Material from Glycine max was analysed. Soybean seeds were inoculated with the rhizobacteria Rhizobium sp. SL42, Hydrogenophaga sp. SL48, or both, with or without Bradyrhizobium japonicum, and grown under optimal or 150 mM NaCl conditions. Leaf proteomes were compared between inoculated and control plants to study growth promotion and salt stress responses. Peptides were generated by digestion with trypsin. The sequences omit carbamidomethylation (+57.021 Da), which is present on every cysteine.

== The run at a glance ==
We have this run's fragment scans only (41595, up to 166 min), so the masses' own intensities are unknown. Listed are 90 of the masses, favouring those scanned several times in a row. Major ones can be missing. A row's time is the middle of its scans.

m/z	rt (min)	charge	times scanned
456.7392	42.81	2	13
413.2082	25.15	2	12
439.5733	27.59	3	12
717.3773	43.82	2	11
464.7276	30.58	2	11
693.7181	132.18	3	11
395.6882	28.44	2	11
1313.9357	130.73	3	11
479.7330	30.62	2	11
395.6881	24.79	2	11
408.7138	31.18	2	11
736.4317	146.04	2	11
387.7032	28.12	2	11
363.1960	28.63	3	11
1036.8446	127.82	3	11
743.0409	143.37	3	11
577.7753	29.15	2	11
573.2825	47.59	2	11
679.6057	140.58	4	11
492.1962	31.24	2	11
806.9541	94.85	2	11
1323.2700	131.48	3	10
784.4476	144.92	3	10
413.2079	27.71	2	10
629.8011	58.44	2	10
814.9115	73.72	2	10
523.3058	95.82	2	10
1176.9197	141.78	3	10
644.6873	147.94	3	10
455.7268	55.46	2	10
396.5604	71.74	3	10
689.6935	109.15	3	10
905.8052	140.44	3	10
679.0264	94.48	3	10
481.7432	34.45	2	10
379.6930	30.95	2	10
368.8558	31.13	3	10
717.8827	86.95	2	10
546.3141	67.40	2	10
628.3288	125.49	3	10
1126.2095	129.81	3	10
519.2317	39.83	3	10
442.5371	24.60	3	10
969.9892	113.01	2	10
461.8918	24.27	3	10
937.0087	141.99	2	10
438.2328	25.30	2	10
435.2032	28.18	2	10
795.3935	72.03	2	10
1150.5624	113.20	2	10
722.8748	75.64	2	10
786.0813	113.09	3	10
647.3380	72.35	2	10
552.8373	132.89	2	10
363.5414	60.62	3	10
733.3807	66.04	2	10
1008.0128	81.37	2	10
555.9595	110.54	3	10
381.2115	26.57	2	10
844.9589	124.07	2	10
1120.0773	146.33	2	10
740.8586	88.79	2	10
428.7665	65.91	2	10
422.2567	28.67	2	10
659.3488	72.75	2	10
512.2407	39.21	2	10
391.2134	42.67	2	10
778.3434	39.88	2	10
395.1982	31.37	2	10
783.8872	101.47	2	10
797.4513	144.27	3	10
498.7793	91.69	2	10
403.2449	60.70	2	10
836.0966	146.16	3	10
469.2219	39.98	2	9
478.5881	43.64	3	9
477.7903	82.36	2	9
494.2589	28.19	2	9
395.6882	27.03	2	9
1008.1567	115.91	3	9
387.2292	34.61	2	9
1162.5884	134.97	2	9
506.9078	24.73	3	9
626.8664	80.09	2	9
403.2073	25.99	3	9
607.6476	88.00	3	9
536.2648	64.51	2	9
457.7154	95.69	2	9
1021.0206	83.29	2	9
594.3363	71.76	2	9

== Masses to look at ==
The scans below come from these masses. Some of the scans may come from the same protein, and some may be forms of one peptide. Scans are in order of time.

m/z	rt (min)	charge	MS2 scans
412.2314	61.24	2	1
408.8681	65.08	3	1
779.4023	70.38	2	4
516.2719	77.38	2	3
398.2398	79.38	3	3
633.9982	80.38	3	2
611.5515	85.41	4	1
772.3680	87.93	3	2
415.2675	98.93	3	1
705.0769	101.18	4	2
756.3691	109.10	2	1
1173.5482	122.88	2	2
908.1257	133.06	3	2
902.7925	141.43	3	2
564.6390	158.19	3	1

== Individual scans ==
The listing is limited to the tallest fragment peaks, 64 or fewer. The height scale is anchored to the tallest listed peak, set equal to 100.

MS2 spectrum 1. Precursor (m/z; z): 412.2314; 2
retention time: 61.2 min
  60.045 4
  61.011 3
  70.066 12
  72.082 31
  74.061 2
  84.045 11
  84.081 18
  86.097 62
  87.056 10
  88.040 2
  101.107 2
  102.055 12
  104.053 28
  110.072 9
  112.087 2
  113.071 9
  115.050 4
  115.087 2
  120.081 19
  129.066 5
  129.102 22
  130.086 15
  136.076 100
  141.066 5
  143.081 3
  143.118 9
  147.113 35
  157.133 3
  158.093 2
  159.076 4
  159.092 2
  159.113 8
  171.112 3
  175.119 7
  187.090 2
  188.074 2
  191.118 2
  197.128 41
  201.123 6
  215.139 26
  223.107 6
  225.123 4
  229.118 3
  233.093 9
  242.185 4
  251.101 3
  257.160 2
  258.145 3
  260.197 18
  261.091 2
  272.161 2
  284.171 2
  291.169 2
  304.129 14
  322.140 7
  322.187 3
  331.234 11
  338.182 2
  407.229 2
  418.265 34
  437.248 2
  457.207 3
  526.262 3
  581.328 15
Sequences that fit: {"ELYSALK": "probable, 85%"}
Ions assigned: y1 147.113 | y2 260.197 | y3 331.234 | y4 418.265 | y5 581.328 | y5++ 291.169 | y1-H2O 129.102 | y1-NH3 130.086 | y2-H2O 242.185 | y4-NH3++ 201.123 | b2-H2O 225.123 | a1 102.055 | a2 215.139 | SA-H2O internal 141.066 | SA internal 159.076 | YS-CO internal 223.107 | YS-H2O internal 233.093 | YS internal 251.101 | SAL internal 272.161 | YSA-H2O internal 304.129 | YSA internal 322.140 | imm(S) 60.045 | imm(E-H2O) 84.045 | imm(K-NH3) 84.081 | imm(L/I) 86.097 | imm(K) 101.107 | imm(Y) 136.076

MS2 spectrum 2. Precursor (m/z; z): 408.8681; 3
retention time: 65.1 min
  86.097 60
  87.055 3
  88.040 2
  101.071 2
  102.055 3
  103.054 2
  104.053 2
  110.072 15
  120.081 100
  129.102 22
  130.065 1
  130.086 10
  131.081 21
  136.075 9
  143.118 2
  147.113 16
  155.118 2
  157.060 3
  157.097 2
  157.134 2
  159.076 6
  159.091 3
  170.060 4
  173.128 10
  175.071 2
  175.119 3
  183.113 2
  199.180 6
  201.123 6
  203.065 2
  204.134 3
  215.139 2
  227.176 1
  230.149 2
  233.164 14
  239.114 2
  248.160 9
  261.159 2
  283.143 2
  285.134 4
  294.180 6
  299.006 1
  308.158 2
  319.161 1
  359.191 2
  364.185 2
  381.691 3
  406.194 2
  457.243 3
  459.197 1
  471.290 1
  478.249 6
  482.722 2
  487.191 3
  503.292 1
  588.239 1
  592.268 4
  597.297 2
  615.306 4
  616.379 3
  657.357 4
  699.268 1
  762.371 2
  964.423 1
Sequences that fit: {"FLSDFHTETK": "confident, 99%"}
Protein: EF-hand domain-containing protein (LOC100809896, I1M329)
Ions assigned: y1 147.113 | y2 248.160 | y4 478.249 | y5 615.306 | y5++ 308.158 | y6 762.371 | y6++ 381.691 | y8++ 482.722 | b2 261.159 | y1-H2O 129.102 | y1-NH3 130.086 | y2-H2O 230.149 | y3-H2O 359.191 | y5-H2O 597.297 | b5-H2O 592.268 | a2 233.164 | LS-CO internal 173.128 | SD-CO internal 175.071 | LS-H2O internal 183.113 | LS internal 201.123 | SD internal 203.065 | HT internal 239.114 | FH internal 285.134 | SDFH internal 487.191 | imm(L/I) 86.097 | imm(D) 88.040 | imm(E) 102.055 | imm(H) 110.072 | imm(F) 120.081

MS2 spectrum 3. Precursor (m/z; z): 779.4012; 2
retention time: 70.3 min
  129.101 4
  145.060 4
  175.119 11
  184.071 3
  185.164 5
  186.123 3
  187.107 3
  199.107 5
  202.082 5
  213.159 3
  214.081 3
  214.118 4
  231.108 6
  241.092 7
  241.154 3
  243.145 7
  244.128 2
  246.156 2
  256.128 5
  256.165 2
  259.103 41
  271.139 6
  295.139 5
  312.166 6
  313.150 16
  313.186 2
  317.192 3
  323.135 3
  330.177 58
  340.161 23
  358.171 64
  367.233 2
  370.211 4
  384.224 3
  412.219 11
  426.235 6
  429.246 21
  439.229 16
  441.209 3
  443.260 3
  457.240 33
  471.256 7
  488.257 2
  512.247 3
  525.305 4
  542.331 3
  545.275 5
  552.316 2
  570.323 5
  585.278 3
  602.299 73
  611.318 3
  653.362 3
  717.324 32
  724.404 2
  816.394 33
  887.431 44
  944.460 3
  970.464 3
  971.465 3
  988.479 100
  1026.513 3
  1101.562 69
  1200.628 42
Sequences that fit: {"SGGGVVITAVDGGGNAAR": "confident, 99%"}
Protein: Rubredoxin-like domain-containing protein (LOC100816088, K7LMH5)
Ions assigned: y1 175.119 | y2 246.156 | y3 317.192 | y5 488.257 | y6 545.275 | y7 602.299 | y8 717.324 | y9 816.394 | y10 887.431 | y11 988.479 | y12 1101.562 | y13 1200.628 | b2 145.060 | b3 202.082 | b4 259.103 | b5 358.171 | b6 457.240 | b7 570.323 | y7-NH3 585.278 | y11-H2O 970.464 | b3-H2O 184.071 | b4-H2O 241.092 | b5-H2O 340.161 | b6-H2O 439.229 | b7-H2O 552.316 | b8-H2O 653.362 | b9-H2O 724.404 | a4 231.108 | a5 330.177 | a6 429.246 | a7 542.331 | VI-CO internal 185.164 | VI internal 213.159 | GGV internal 214.118 | GVV internal 256.165 | GGGV internal 271.139 | GGVV internal 313.186 | y11-H2O M+1 971.465

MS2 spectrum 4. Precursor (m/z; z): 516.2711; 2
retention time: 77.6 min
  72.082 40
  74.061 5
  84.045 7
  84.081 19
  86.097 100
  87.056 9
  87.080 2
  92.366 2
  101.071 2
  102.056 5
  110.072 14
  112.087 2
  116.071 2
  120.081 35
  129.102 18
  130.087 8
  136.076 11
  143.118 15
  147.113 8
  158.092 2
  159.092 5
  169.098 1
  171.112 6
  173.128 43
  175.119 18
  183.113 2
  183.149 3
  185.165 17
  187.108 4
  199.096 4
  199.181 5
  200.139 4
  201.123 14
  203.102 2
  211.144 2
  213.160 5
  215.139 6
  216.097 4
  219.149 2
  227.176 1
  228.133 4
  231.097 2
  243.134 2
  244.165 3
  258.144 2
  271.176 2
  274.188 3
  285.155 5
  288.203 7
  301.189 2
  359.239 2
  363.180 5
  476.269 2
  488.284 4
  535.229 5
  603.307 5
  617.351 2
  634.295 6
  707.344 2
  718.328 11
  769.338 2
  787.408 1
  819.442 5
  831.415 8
Sequences that fit: {"SLLDDEAIR": "confident, 99%"}
Protein: Catalase-1/2 (CAT1, P29756)
Ions assigned: y1 175.119 | y2 288.203 | y3 359.239 | y4 488.284 | y5 603.307 | y6 718.328 | y7 831.415 | b2 201.123 | y1-NH3 158.092 | y2-NH3 271.176 | b2-H2O 183.113 | a2 173.128 | LL-CO internal 199.181 | LL internal 227.176 | imm(E-H2O) 84.045 | imm(L/I) 86.097 | imm(E) 102.056 | imm(R-NH3) 112.087

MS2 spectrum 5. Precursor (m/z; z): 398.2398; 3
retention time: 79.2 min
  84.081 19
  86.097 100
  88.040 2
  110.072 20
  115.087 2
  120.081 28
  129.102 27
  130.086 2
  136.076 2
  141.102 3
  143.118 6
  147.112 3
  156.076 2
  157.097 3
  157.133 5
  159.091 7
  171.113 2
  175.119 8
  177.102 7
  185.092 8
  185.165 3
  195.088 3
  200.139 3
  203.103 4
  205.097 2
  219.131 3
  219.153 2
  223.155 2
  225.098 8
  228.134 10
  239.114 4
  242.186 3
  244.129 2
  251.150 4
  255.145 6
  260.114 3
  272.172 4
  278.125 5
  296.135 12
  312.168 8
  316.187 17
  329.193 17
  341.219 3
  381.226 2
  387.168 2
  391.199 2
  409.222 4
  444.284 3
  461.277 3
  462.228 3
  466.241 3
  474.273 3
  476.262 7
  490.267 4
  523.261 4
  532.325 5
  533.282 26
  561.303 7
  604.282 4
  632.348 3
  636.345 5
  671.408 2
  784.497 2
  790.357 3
Sequences that fit: {"IASHLNLKPSI": "confident, 99%"}
Protein: Catalase-1/2 (CAT1, P29756) (or a close relative)
Ions assigned: y2 219.131 | y3 316.187 | y4 444.284 | y6 671.408 | y7 784.497 | y8++ 461.277 | b4 409.222 | b6 636.345 | a2 157.133 | a4 381.226 | ASH-H2O internal 278.125 | ASH internal 296.135 | LNL internal 341.219 | imm(K-NH3) 84.081 | imm(L/I) 86.097 | imm(H) 110.072
Another precursor seems to contribute: DKFVAVGFGPR, 3+, precursor 398.22. Ions: y1 175.119 | b2 244.129 | y2 272.172 | y3 329.193 | b3 391.199 | y4 476.262 | b4 490.267 | y5 533.282 | b5 561.303 | y6 632.348

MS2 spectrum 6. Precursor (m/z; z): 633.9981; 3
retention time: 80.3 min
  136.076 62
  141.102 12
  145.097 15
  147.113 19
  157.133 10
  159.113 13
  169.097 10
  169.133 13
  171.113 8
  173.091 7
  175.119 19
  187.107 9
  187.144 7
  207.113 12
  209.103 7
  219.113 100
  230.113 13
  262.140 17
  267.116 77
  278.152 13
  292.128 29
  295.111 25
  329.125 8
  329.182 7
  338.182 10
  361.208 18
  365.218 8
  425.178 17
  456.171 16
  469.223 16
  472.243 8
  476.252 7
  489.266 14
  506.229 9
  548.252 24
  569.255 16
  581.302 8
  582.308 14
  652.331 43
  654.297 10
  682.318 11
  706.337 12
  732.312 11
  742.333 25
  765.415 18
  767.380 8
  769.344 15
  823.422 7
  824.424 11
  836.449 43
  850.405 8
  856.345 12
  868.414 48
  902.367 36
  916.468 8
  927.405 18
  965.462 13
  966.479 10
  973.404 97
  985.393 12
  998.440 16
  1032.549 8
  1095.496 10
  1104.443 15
Sequences that fit: {"VSSAVHATDPVAIYQVDK": "confident, 99%"}
Protein: FAS1 domain-containing protein (LOC100801468, C6TMC4)
Ions assigned: y1 147.113 | y2 262.140 | y3 361.208 | y4 489.266 | y6 765.415 | y7 836.449 | b2 187.107 | b6 581.302 | b9 868.414 | b10 965.462 | y4-NH3 472.243 | b2-H2O 169.097 | b9-H2O 850.405 | a2 159.113 | HATD internal 425.178 | AIYQ internal 476.252 | imm(Y) 136.076
Another precursor seems to contribute: YMACCLMYR, 2+, precursor 634.26. Ions: y1 175.119 | b2 295.111 | y2 338.182 | y3 469.223 | y4 582.308 | y5 742.333 | y6 902.367 | y7 973.404 | y8 1104.443

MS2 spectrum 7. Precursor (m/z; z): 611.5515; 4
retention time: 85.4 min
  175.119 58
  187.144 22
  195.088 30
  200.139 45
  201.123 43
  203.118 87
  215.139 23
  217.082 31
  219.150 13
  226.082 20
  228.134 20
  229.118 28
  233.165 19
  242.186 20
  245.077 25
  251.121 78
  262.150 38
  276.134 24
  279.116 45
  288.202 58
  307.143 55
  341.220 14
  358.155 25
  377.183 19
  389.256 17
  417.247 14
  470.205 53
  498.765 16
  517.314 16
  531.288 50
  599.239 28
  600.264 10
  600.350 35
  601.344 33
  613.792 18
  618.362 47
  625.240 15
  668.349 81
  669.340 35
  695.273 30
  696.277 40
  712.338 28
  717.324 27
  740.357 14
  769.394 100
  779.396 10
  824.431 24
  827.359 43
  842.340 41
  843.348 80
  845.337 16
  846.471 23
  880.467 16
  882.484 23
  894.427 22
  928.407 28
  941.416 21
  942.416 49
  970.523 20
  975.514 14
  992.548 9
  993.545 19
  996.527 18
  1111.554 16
Sequences that fit: {"KLFQTIDENQDDNLTHNELR": "confident, 99%"}
Protein: EF-hand domain-containing protein (LOC100809896, I1M329)
Ions assigned: y1 175.119 | y2 288.202 | y3 417.247 | y4 531.288 | y5 668.349 | y6 769.394 | y7 882.484 | y8 996.527 | y8++ 498.765 | y9 1111.554 | y10++ 613.792 | b2 242.186 | b3 389.256 | b4 517.314 | b5 618.362 | b7 846.471 | b8 975.514 | b5-H2O 600.350 | b5-NH3 601.344 | FQT internal 377.183
Another precursor seems to contribute: IKGEECWTDLEYCK, 3+, precursor 610.94. Ions: y2 307.143 | y3 470.205 | y5 712.338 | b6 717.324 | y6 827.359 | y7 928.407

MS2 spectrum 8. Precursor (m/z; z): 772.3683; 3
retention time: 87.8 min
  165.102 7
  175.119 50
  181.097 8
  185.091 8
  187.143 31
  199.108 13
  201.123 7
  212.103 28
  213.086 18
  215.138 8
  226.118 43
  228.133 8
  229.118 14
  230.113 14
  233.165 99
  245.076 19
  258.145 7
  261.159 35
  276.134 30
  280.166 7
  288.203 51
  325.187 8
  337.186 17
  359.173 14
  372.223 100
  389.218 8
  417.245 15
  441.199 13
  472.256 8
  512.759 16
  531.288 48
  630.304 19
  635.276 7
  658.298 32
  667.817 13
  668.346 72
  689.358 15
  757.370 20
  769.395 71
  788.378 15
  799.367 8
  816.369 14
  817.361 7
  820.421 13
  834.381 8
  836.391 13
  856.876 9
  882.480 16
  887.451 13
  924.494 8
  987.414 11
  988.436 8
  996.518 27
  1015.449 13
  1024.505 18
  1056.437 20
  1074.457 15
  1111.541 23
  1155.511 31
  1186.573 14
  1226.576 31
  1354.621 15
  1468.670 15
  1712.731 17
Relative to scan 7, the neutral mass is about 128.09 Da lighter. The peaks in common include scan 7's y2, y3, y4, y5, y6, y7, y8 and y9. Shifted by that mass: that scan's b3 to 261.159 (b2 here), b4 to 389.218 (b3 here).
Sequences that fit: {"LFQTIDENQDDNLTHNELR": "confident, 99%"}
Protein: EF-hand domain-containing protein (LOC100809896, I1M329)
Ions assigned: y1 175.119 | y2 288.203 | y3 417.245 | y4 531.288 | y5 668.346 | y6 769.395 | y7 882.480 | y8 996.518 | y9 1111.541 | y10 1226.576 | y11 1354.621 | y12 1468.670 | y13++ 799.367 | y14 1712.731 | y14++ 856.876 | b2 261.159 | b3 389.218 | b4-H2O 472.256 | a2 233.165 | TI-CO internal 187.143 | ID-CO internal 201.123 | QT-H2O internal 212.103 | TI internal 215.138 | NL internal 228.133 | ID internal 229.118 | QT internal 230.113 | DE internal 245.076 | FQ internal 276.134

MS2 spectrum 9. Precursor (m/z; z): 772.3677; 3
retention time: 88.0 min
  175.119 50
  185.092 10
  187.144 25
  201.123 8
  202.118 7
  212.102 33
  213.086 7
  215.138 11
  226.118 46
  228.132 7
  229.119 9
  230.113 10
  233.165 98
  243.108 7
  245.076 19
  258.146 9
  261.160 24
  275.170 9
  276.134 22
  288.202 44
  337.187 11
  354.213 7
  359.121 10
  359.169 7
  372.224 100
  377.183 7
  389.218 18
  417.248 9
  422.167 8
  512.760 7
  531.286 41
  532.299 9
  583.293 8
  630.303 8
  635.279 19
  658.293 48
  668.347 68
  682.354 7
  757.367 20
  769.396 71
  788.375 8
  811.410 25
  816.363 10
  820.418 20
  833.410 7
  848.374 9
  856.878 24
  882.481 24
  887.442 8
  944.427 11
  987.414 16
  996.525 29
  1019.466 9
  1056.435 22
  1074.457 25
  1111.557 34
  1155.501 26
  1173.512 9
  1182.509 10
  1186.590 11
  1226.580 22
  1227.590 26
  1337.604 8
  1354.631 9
Same precursor as scan 8 and at about the same time. Recurring here: scan 8's y5, y6, y7, y8, y9, y10, y11 and y14++.
Sequences that fit: {"LFQTIDENQDDNLTHNELR": "confident, 99%"}
Protein: EF-hand domain-containing protein (LOC100809896, I1M329)
Ions assigned: y1 175.119 | y2 288.202 | y3 417.248 | y4 531.286 | y5 668.347 | y6 769.396 | y7 882.481 | y8 996.525 | y9 1111.557 | y10 1226.580 | y11 1354.631 | y14++ 856.878 | b2 261.160 | b3 389.218 | y11-NH3 1337.604 | y14-NH3++ 848.374 | y17-NH3++ 1019.466 | b8-NH3 944.427 | a2 233.165 | TI-CO internal 187.144 | ID-CO internal 201.123 | QT-CO internal 202.118 | QT-H2O internal 212.102 | TI internal 215.138 | NL internal 228.132 | ID internal 229.119 | QT internal 230.113 | NQ internal 243.108 | DE internal 245.076 | FQ internal 276.134 | DEN internal 359.121 | FQT-H2O internal 359.169 | FQT internal 377.183 | y10 M+1 1227.590

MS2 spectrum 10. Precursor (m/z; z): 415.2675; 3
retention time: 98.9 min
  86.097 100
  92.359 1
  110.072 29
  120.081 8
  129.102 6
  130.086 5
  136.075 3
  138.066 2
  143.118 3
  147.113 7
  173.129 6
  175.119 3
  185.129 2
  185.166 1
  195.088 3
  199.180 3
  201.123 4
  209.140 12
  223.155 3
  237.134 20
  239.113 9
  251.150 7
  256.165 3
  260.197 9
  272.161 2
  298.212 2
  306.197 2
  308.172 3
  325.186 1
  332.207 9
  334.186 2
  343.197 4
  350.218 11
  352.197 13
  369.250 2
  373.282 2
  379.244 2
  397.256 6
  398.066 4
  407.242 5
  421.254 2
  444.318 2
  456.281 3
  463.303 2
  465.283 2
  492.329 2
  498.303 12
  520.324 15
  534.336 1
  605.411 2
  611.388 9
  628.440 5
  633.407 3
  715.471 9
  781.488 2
Sequences that fit: {"HVILGLLTHLK": "confident, 99%"}
Protein: EF-hand domain-containing protein (LOC100809896, I1M329)
Ions assigned: y1 147.113 | y2 260.197 | y3 397.256 | y4 498.303 | y5 611.388 | y5++ 306.197 | y7 781.488 | b2 237.134 | b3 350.218 | b4 463.303 | b5 520.324 | b6 633.407 | y1-H2O 129.102 | y1-NH3 130.086 | y3-H2O 379.244 | b3-H2O 332.207 | a2 209.140 | a5 492.329 | a6 605.411 | HL-CO internal 223.155 | TH internal 239.113 | HL internal 251.150 | LTH-H2O internal 334.186 | LTH internal 352.197 | LLTH internal 465.283 | imm(L/I) 86.097 | imm(H) 110.072

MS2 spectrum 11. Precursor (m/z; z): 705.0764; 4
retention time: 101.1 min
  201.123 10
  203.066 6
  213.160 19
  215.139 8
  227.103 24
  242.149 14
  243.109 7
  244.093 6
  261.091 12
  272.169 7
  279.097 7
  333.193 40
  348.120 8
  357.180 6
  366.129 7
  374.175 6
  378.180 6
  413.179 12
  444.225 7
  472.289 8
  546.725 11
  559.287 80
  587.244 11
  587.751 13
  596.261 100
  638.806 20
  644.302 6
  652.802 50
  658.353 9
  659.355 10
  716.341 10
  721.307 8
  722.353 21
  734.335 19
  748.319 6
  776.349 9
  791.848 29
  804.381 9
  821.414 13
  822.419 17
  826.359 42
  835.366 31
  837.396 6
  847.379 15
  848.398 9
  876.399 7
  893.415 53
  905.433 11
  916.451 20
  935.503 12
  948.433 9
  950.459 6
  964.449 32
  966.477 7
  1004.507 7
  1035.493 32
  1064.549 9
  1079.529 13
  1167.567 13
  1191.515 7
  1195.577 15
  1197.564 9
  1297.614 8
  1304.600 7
Sequences that fit: {"VGGSNHSHATQDLYDSIAAGNYPEWK": "confident, 99%"}
Protein: Catalase-1/2 (CAT1, P29756) (or a close relative)
Ions assigned: y2 333.193 | y4 559.287 | y5 722.353 | y7 893.415 | y8 964.449 | y9 1035.493 | b8 776.349 | b9 847.379 | b10 948.433 | b12 1191.515 | b12++ 596.261 | b13 1304.600 | b13++ 652.802 | b14++ 734.335 | b15++ 791.848 | b16++ 835.366 | y3-H2O 444.225 | y7-NH3 876.399 | b12-NH3++ 587.751 | b16-H2O++ 826.359 | SI internal 201.123 | DS internal 203.066 | PE internal 227.103 | AGN internal 243.109 | QD internal 244.093 | YD internal 279.097 | YDS-H2O internal 348.120 | QDL internal 357.180 | YDS internal 366.129 | PEW internal 413.179

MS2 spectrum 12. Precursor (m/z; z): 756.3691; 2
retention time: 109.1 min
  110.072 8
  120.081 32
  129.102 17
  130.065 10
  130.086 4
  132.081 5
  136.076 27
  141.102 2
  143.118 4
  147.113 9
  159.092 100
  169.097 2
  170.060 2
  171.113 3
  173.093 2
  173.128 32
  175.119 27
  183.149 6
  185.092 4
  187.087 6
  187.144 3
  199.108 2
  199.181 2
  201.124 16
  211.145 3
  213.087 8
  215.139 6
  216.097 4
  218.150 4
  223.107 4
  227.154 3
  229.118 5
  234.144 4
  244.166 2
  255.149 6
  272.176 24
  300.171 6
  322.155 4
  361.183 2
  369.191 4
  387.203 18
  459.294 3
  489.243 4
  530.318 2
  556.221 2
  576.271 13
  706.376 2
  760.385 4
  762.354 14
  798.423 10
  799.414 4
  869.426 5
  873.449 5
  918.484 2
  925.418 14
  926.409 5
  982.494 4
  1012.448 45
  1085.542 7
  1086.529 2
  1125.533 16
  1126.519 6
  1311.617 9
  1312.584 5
Sequences that fit: {"SIWISYWSQADR": "confident, 99%"}
Protein: Catalase-1/2 (CAT1, P29756) (or a close relative)
Ions assigned: y1 175.119 | y3 361.183 | y4 489.243 | y5 576.271 | y6 762.354 | y7 925.418 | y8 1012.448 | y9 1125.533 | y10 1311.617 | b2 201.124 | b3 387.203 | b3-H2O 369.191 | a2 173.128 | SQ internal 216.097 | IW-CO internal 272.176 | IW internal 300.171 | imm(Y) 136.076 | imm(W) 159.092

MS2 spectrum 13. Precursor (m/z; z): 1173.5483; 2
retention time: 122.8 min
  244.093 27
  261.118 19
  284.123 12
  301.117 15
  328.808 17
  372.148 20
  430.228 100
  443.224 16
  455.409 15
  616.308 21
Sequences that fit: {"AGDQVLYTSSFFGDELWPADK": "possible, 60%"}
Protein: Rubredoxin-like domain-containing protein (LOC100816088, K7LMH5), if the peptide is right
Ions assigned: y4 430.228 | y5 616.308 | b3 244.093 | b4 372.148 | PAD internal 284.123 | GDQ internal 301.117

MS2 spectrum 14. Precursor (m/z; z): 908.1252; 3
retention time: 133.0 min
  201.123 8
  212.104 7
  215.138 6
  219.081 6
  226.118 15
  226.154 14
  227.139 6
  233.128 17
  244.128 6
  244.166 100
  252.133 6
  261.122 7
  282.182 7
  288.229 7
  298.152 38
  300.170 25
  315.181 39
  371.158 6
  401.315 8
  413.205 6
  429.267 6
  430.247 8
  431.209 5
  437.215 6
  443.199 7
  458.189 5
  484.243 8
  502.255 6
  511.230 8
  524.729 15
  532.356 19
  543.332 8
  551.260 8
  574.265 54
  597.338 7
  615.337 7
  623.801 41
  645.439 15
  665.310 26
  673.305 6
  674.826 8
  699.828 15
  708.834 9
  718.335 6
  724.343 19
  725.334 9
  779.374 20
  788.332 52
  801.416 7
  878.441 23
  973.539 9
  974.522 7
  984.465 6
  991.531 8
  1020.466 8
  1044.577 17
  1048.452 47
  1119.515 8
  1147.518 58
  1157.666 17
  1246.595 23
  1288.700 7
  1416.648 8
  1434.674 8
Sequences that fit: {"RPASNM(ox)DPYVVTSMIADTTILWKP": "confident, 99%"}
Protein: Glutamine synthetase cytosolic isozyme 1 (P24099)
Ions assigned: y2 244.166 | y3 430.247 | y4 543.332 | y8 973.539 | y9 1044.577 | y10 1157.666 | y11 1288.700 | b6 673.305 | b7 788.332 | b8++ 443.199 | b9 1048.452 | b9++ 524.729 | b10 1147.518 | b10++ 574.265 | b11 1246.595 | b11++ 623.801 | b13 1434.674 | y2-H2O 226.154 | y2-NH3 227.139 | b7-CH4SO 724.343 | b12-H2O++ 665.310 | b13-H2O 1416.648 | b13-H2O++ 708.834 | a9 1020.466 | VT internal 201.123 | TI internal 215.138 | SM internal 219.081 | PY-CO internal 233.128 | PY internal 261.122 | LW internal 300.170 | WK internal 315.181

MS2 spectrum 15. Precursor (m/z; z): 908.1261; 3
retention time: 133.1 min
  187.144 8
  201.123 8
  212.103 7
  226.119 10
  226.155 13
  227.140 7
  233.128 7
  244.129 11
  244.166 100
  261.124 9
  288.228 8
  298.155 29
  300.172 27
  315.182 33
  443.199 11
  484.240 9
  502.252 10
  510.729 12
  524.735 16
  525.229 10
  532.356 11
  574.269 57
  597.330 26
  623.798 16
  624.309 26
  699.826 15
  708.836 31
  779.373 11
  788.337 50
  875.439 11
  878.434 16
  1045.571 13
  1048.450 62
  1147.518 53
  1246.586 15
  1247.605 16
Same precursor as scan 14 and at about the same time. The peaks in common include that scan's b8++, b9, b9++, b10, b10++, b11, b11++ and y2.
Sequences that fit: {"RPASNM(ox)DPYVVTSMIADTTILWKP": "probable, 90%"}
Protein: Glutamine synthetase cytosolic isozyme 1 (P24099)
Ions assigned: y2 244.166 | b7 788.337 | b8++ 443.199 | b9 1048.450 | b9++ 524.735 | b10 1147.518 | b10++ 574.269 | b11 1246.586 | b11++ 623.798 | y2-H2O 226.155 | y2-NH3 227.140 | b13-H2O++ 708.836 | VT internal 201.123 | PY-CO internal 233.128 | PY internal 261.124 | LW internal 300.172 | WK internal 315.182

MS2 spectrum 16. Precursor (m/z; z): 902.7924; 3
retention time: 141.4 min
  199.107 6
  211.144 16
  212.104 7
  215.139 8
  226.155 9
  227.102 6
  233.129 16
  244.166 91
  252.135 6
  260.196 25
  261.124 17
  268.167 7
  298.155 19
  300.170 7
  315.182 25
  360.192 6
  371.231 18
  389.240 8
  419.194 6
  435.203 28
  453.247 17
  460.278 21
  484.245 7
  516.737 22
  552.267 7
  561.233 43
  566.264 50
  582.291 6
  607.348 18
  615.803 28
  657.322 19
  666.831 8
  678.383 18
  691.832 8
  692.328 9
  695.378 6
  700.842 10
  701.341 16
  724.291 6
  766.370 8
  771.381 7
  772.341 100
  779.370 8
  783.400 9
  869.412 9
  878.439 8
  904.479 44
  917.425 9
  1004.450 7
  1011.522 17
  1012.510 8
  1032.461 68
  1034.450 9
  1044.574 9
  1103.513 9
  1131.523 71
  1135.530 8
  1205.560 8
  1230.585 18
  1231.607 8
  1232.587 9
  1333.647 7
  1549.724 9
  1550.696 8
Relative to scan 14, the neutral mass is about 16.00 Da lighter. Recurring here: that scan's y2 and y9. Moved by the same mass, divided by the ion's charge: scan 14's b6 to 657.322, b7 to 772.341, b8++ to 435.203, b9 to 1032.461, b9++ to 516.737.
Sequences that fit: {"RPASNMDPYVVTSMIADTTILWKP": "probable, 90%"}
Protein: Glutamine synthetase cytosolic isozyme 1 (P24099)
Ions assigned: y2 244.166 | y9 1044.574 | b6 657.322 | b7 772.341 | b8++ 435.203 | b9 1032.461 | b9++ 516.737 | b10 1131.523 | b10++ 566.264 | b11 1230.585 | b11++ 615.803 | b14 1549.724 | y2-H2O 226.155 | b13-H2O++ 700.842 | b14-H2O++ 766.370 | TI internal 215.139 | PY-CO internal 233.129 | PY internal 261.124 | LW internal 300.170 | WK internal 315.182 | PYV internal 360.192 | VTSM internal 419.194 | b13-H2O++ M+1 701.341

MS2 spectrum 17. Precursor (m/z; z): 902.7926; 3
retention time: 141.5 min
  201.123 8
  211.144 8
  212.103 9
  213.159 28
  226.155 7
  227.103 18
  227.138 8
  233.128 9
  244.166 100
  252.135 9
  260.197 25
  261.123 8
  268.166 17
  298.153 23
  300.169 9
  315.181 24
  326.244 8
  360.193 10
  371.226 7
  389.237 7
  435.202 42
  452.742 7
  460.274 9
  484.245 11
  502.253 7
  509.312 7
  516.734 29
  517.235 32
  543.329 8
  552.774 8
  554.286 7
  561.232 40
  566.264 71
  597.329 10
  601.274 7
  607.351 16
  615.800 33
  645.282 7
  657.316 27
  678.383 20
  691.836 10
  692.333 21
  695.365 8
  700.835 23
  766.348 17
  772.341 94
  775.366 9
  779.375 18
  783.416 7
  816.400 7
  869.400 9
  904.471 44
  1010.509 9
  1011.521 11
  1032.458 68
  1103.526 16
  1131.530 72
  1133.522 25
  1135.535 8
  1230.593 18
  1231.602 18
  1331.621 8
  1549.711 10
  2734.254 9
The same precursor as scan 16 and at about the same time. The peaks in common include that scan's b9, b9++, b10, b10++, b11, b11++, b14 and y2.
Sequences that fit: {"RPASNMDPYVVTSMIADTTILWKP": "probable, 90%"}
Protein: Glutamine synthetase cytosolic isozyme 1 (P24099)
Ions assigned: y2 244.166 | y4 543.329 | b6 657.316 | b7 772.341 | b8 869.400 | b8++ 435.202 | b9 1032.458 | b9++ 516.734 | b10 1131.530 | b10++ 566.264 | b11 1230.593 | b11++ 615.800 | b12 1331.621 | b14 1549.711 | b14++ 775.366 | y2-H2O 226.155 | y2-NH3 227.138 | b13-H2O++ 700.835 | b14-H2O++ 766.348 | a10 1103.526 | VT internal 201.123 | PY-CO internal 233.128 | PY internal 261.123 | LW internal 300.169 | WK internal 315.181 | PYV internal 360.193 | b9++ M+1 517.235 | b11 M+1 1231.602

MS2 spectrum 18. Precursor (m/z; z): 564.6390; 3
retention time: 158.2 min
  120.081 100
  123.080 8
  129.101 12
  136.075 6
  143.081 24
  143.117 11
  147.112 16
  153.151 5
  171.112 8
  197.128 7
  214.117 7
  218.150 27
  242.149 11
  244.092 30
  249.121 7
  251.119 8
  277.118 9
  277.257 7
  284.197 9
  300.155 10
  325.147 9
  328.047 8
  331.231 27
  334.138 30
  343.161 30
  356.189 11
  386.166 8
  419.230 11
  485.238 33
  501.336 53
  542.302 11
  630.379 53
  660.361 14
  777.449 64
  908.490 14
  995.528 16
Sequences that fit: {"AAVNEVLSMFEGLLAK": "confident, 99%"}
Protein: Uncharacterized protein (GLYMA_20G171000, A0A0R0ENU4)
Ions assigned: y1 147.112 | y2 218.150 | y3 331.231 | y5 501.336 | y6 630.379 | y7 777.449 | y8 908.490 | y9 995.528 | b2 143.081 | b3 242.149 | b4 356.189 | b5 485.238 | y1-H2O 129.101 | AV-CO internal 143.117 | AV internal 171.112 | VN internal 214.117 | NE internal 244.092 | FE-CO internal 249.121 | FE internal 277.118 | GLL internal 284.197 | EGL internal 300.155 | VNE-H2O internal 325.147 | FEG internal 334.138 | VNE internal 343.161 | imm(F) 120.081

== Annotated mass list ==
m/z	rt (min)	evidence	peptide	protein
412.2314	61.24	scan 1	ELYSALK	-
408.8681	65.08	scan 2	FLSDFHTETK	EF-hand domain-containing protein (I1M329)
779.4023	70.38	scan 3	SGGGVVITAVDGGGNAAR	Rubredoxin-like domain-containing protein (K7LMH5)
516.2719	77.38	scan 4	SLLDDEAIR	CAT1
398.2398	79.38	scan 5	IASHLNLKPSI	CAT1 (or a close relative)
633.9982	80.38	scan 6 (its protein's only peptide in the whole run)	VSSAVHATDPVAIYQVDK	FAS1 domain-containing protein (C6TMC4) (rests on one peptide)
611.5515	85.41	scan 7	KLFQTIDENQDDNLTHNELR	EF-hand domain-containing protein (I1M329)
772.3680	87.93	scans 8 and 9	LFQTIDENQDDNLTHNELR	EF-hand domain-containing protein (I1M329)
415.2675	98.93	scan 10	HVILGLLTHLK	EF-hand domain-containing protein (I1M329)
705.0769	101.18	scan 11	VGGSNHSHATQDLYDSIAAGNYPEWK	CAT1 (or a close relative)
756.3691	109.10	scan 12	SIWISYWSQADR	CAT1 (or a close relative)
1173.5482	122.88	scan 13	AGDQVLYTSSFFGDELWPADK (uncertain)	Rubredoxin-like domain-containing protein (K7LMH5), if the peptide is right
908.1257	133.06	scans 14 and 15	RPASNM(ox)DPYVVTSMIADTTILWKP	Glutamine synthetase cytosolic isozyme 1 (P24099)
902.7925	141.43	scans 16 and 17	RPASNMDPYVVTSMIADTTILWKP	Glutamine synthetase cytosolic isozyme 1 (P24099)
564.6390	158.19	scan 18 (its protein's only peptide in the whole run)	AAVNEVLSMFEGLLAK	Uncharacterized protein (A0A0R0ENU4) (rests on one peptide)

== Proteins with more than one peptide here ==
- Scans 2, 7, 8, 9 and 10: 4 peptides of EF-hand domain-containing protein (LOC100809896, I1M329). These scans cover residues 271-281, 302-321 and 388-397 of its 579 residues.
- Scans 4, 5, 11 and 12: 4 peptides of Catalase-1/2 (CAT1, P29756). These scans cover residues 234-268, 465-476 and 482-492 of its 492 residues. 3 of the peptides could also come from a close relative.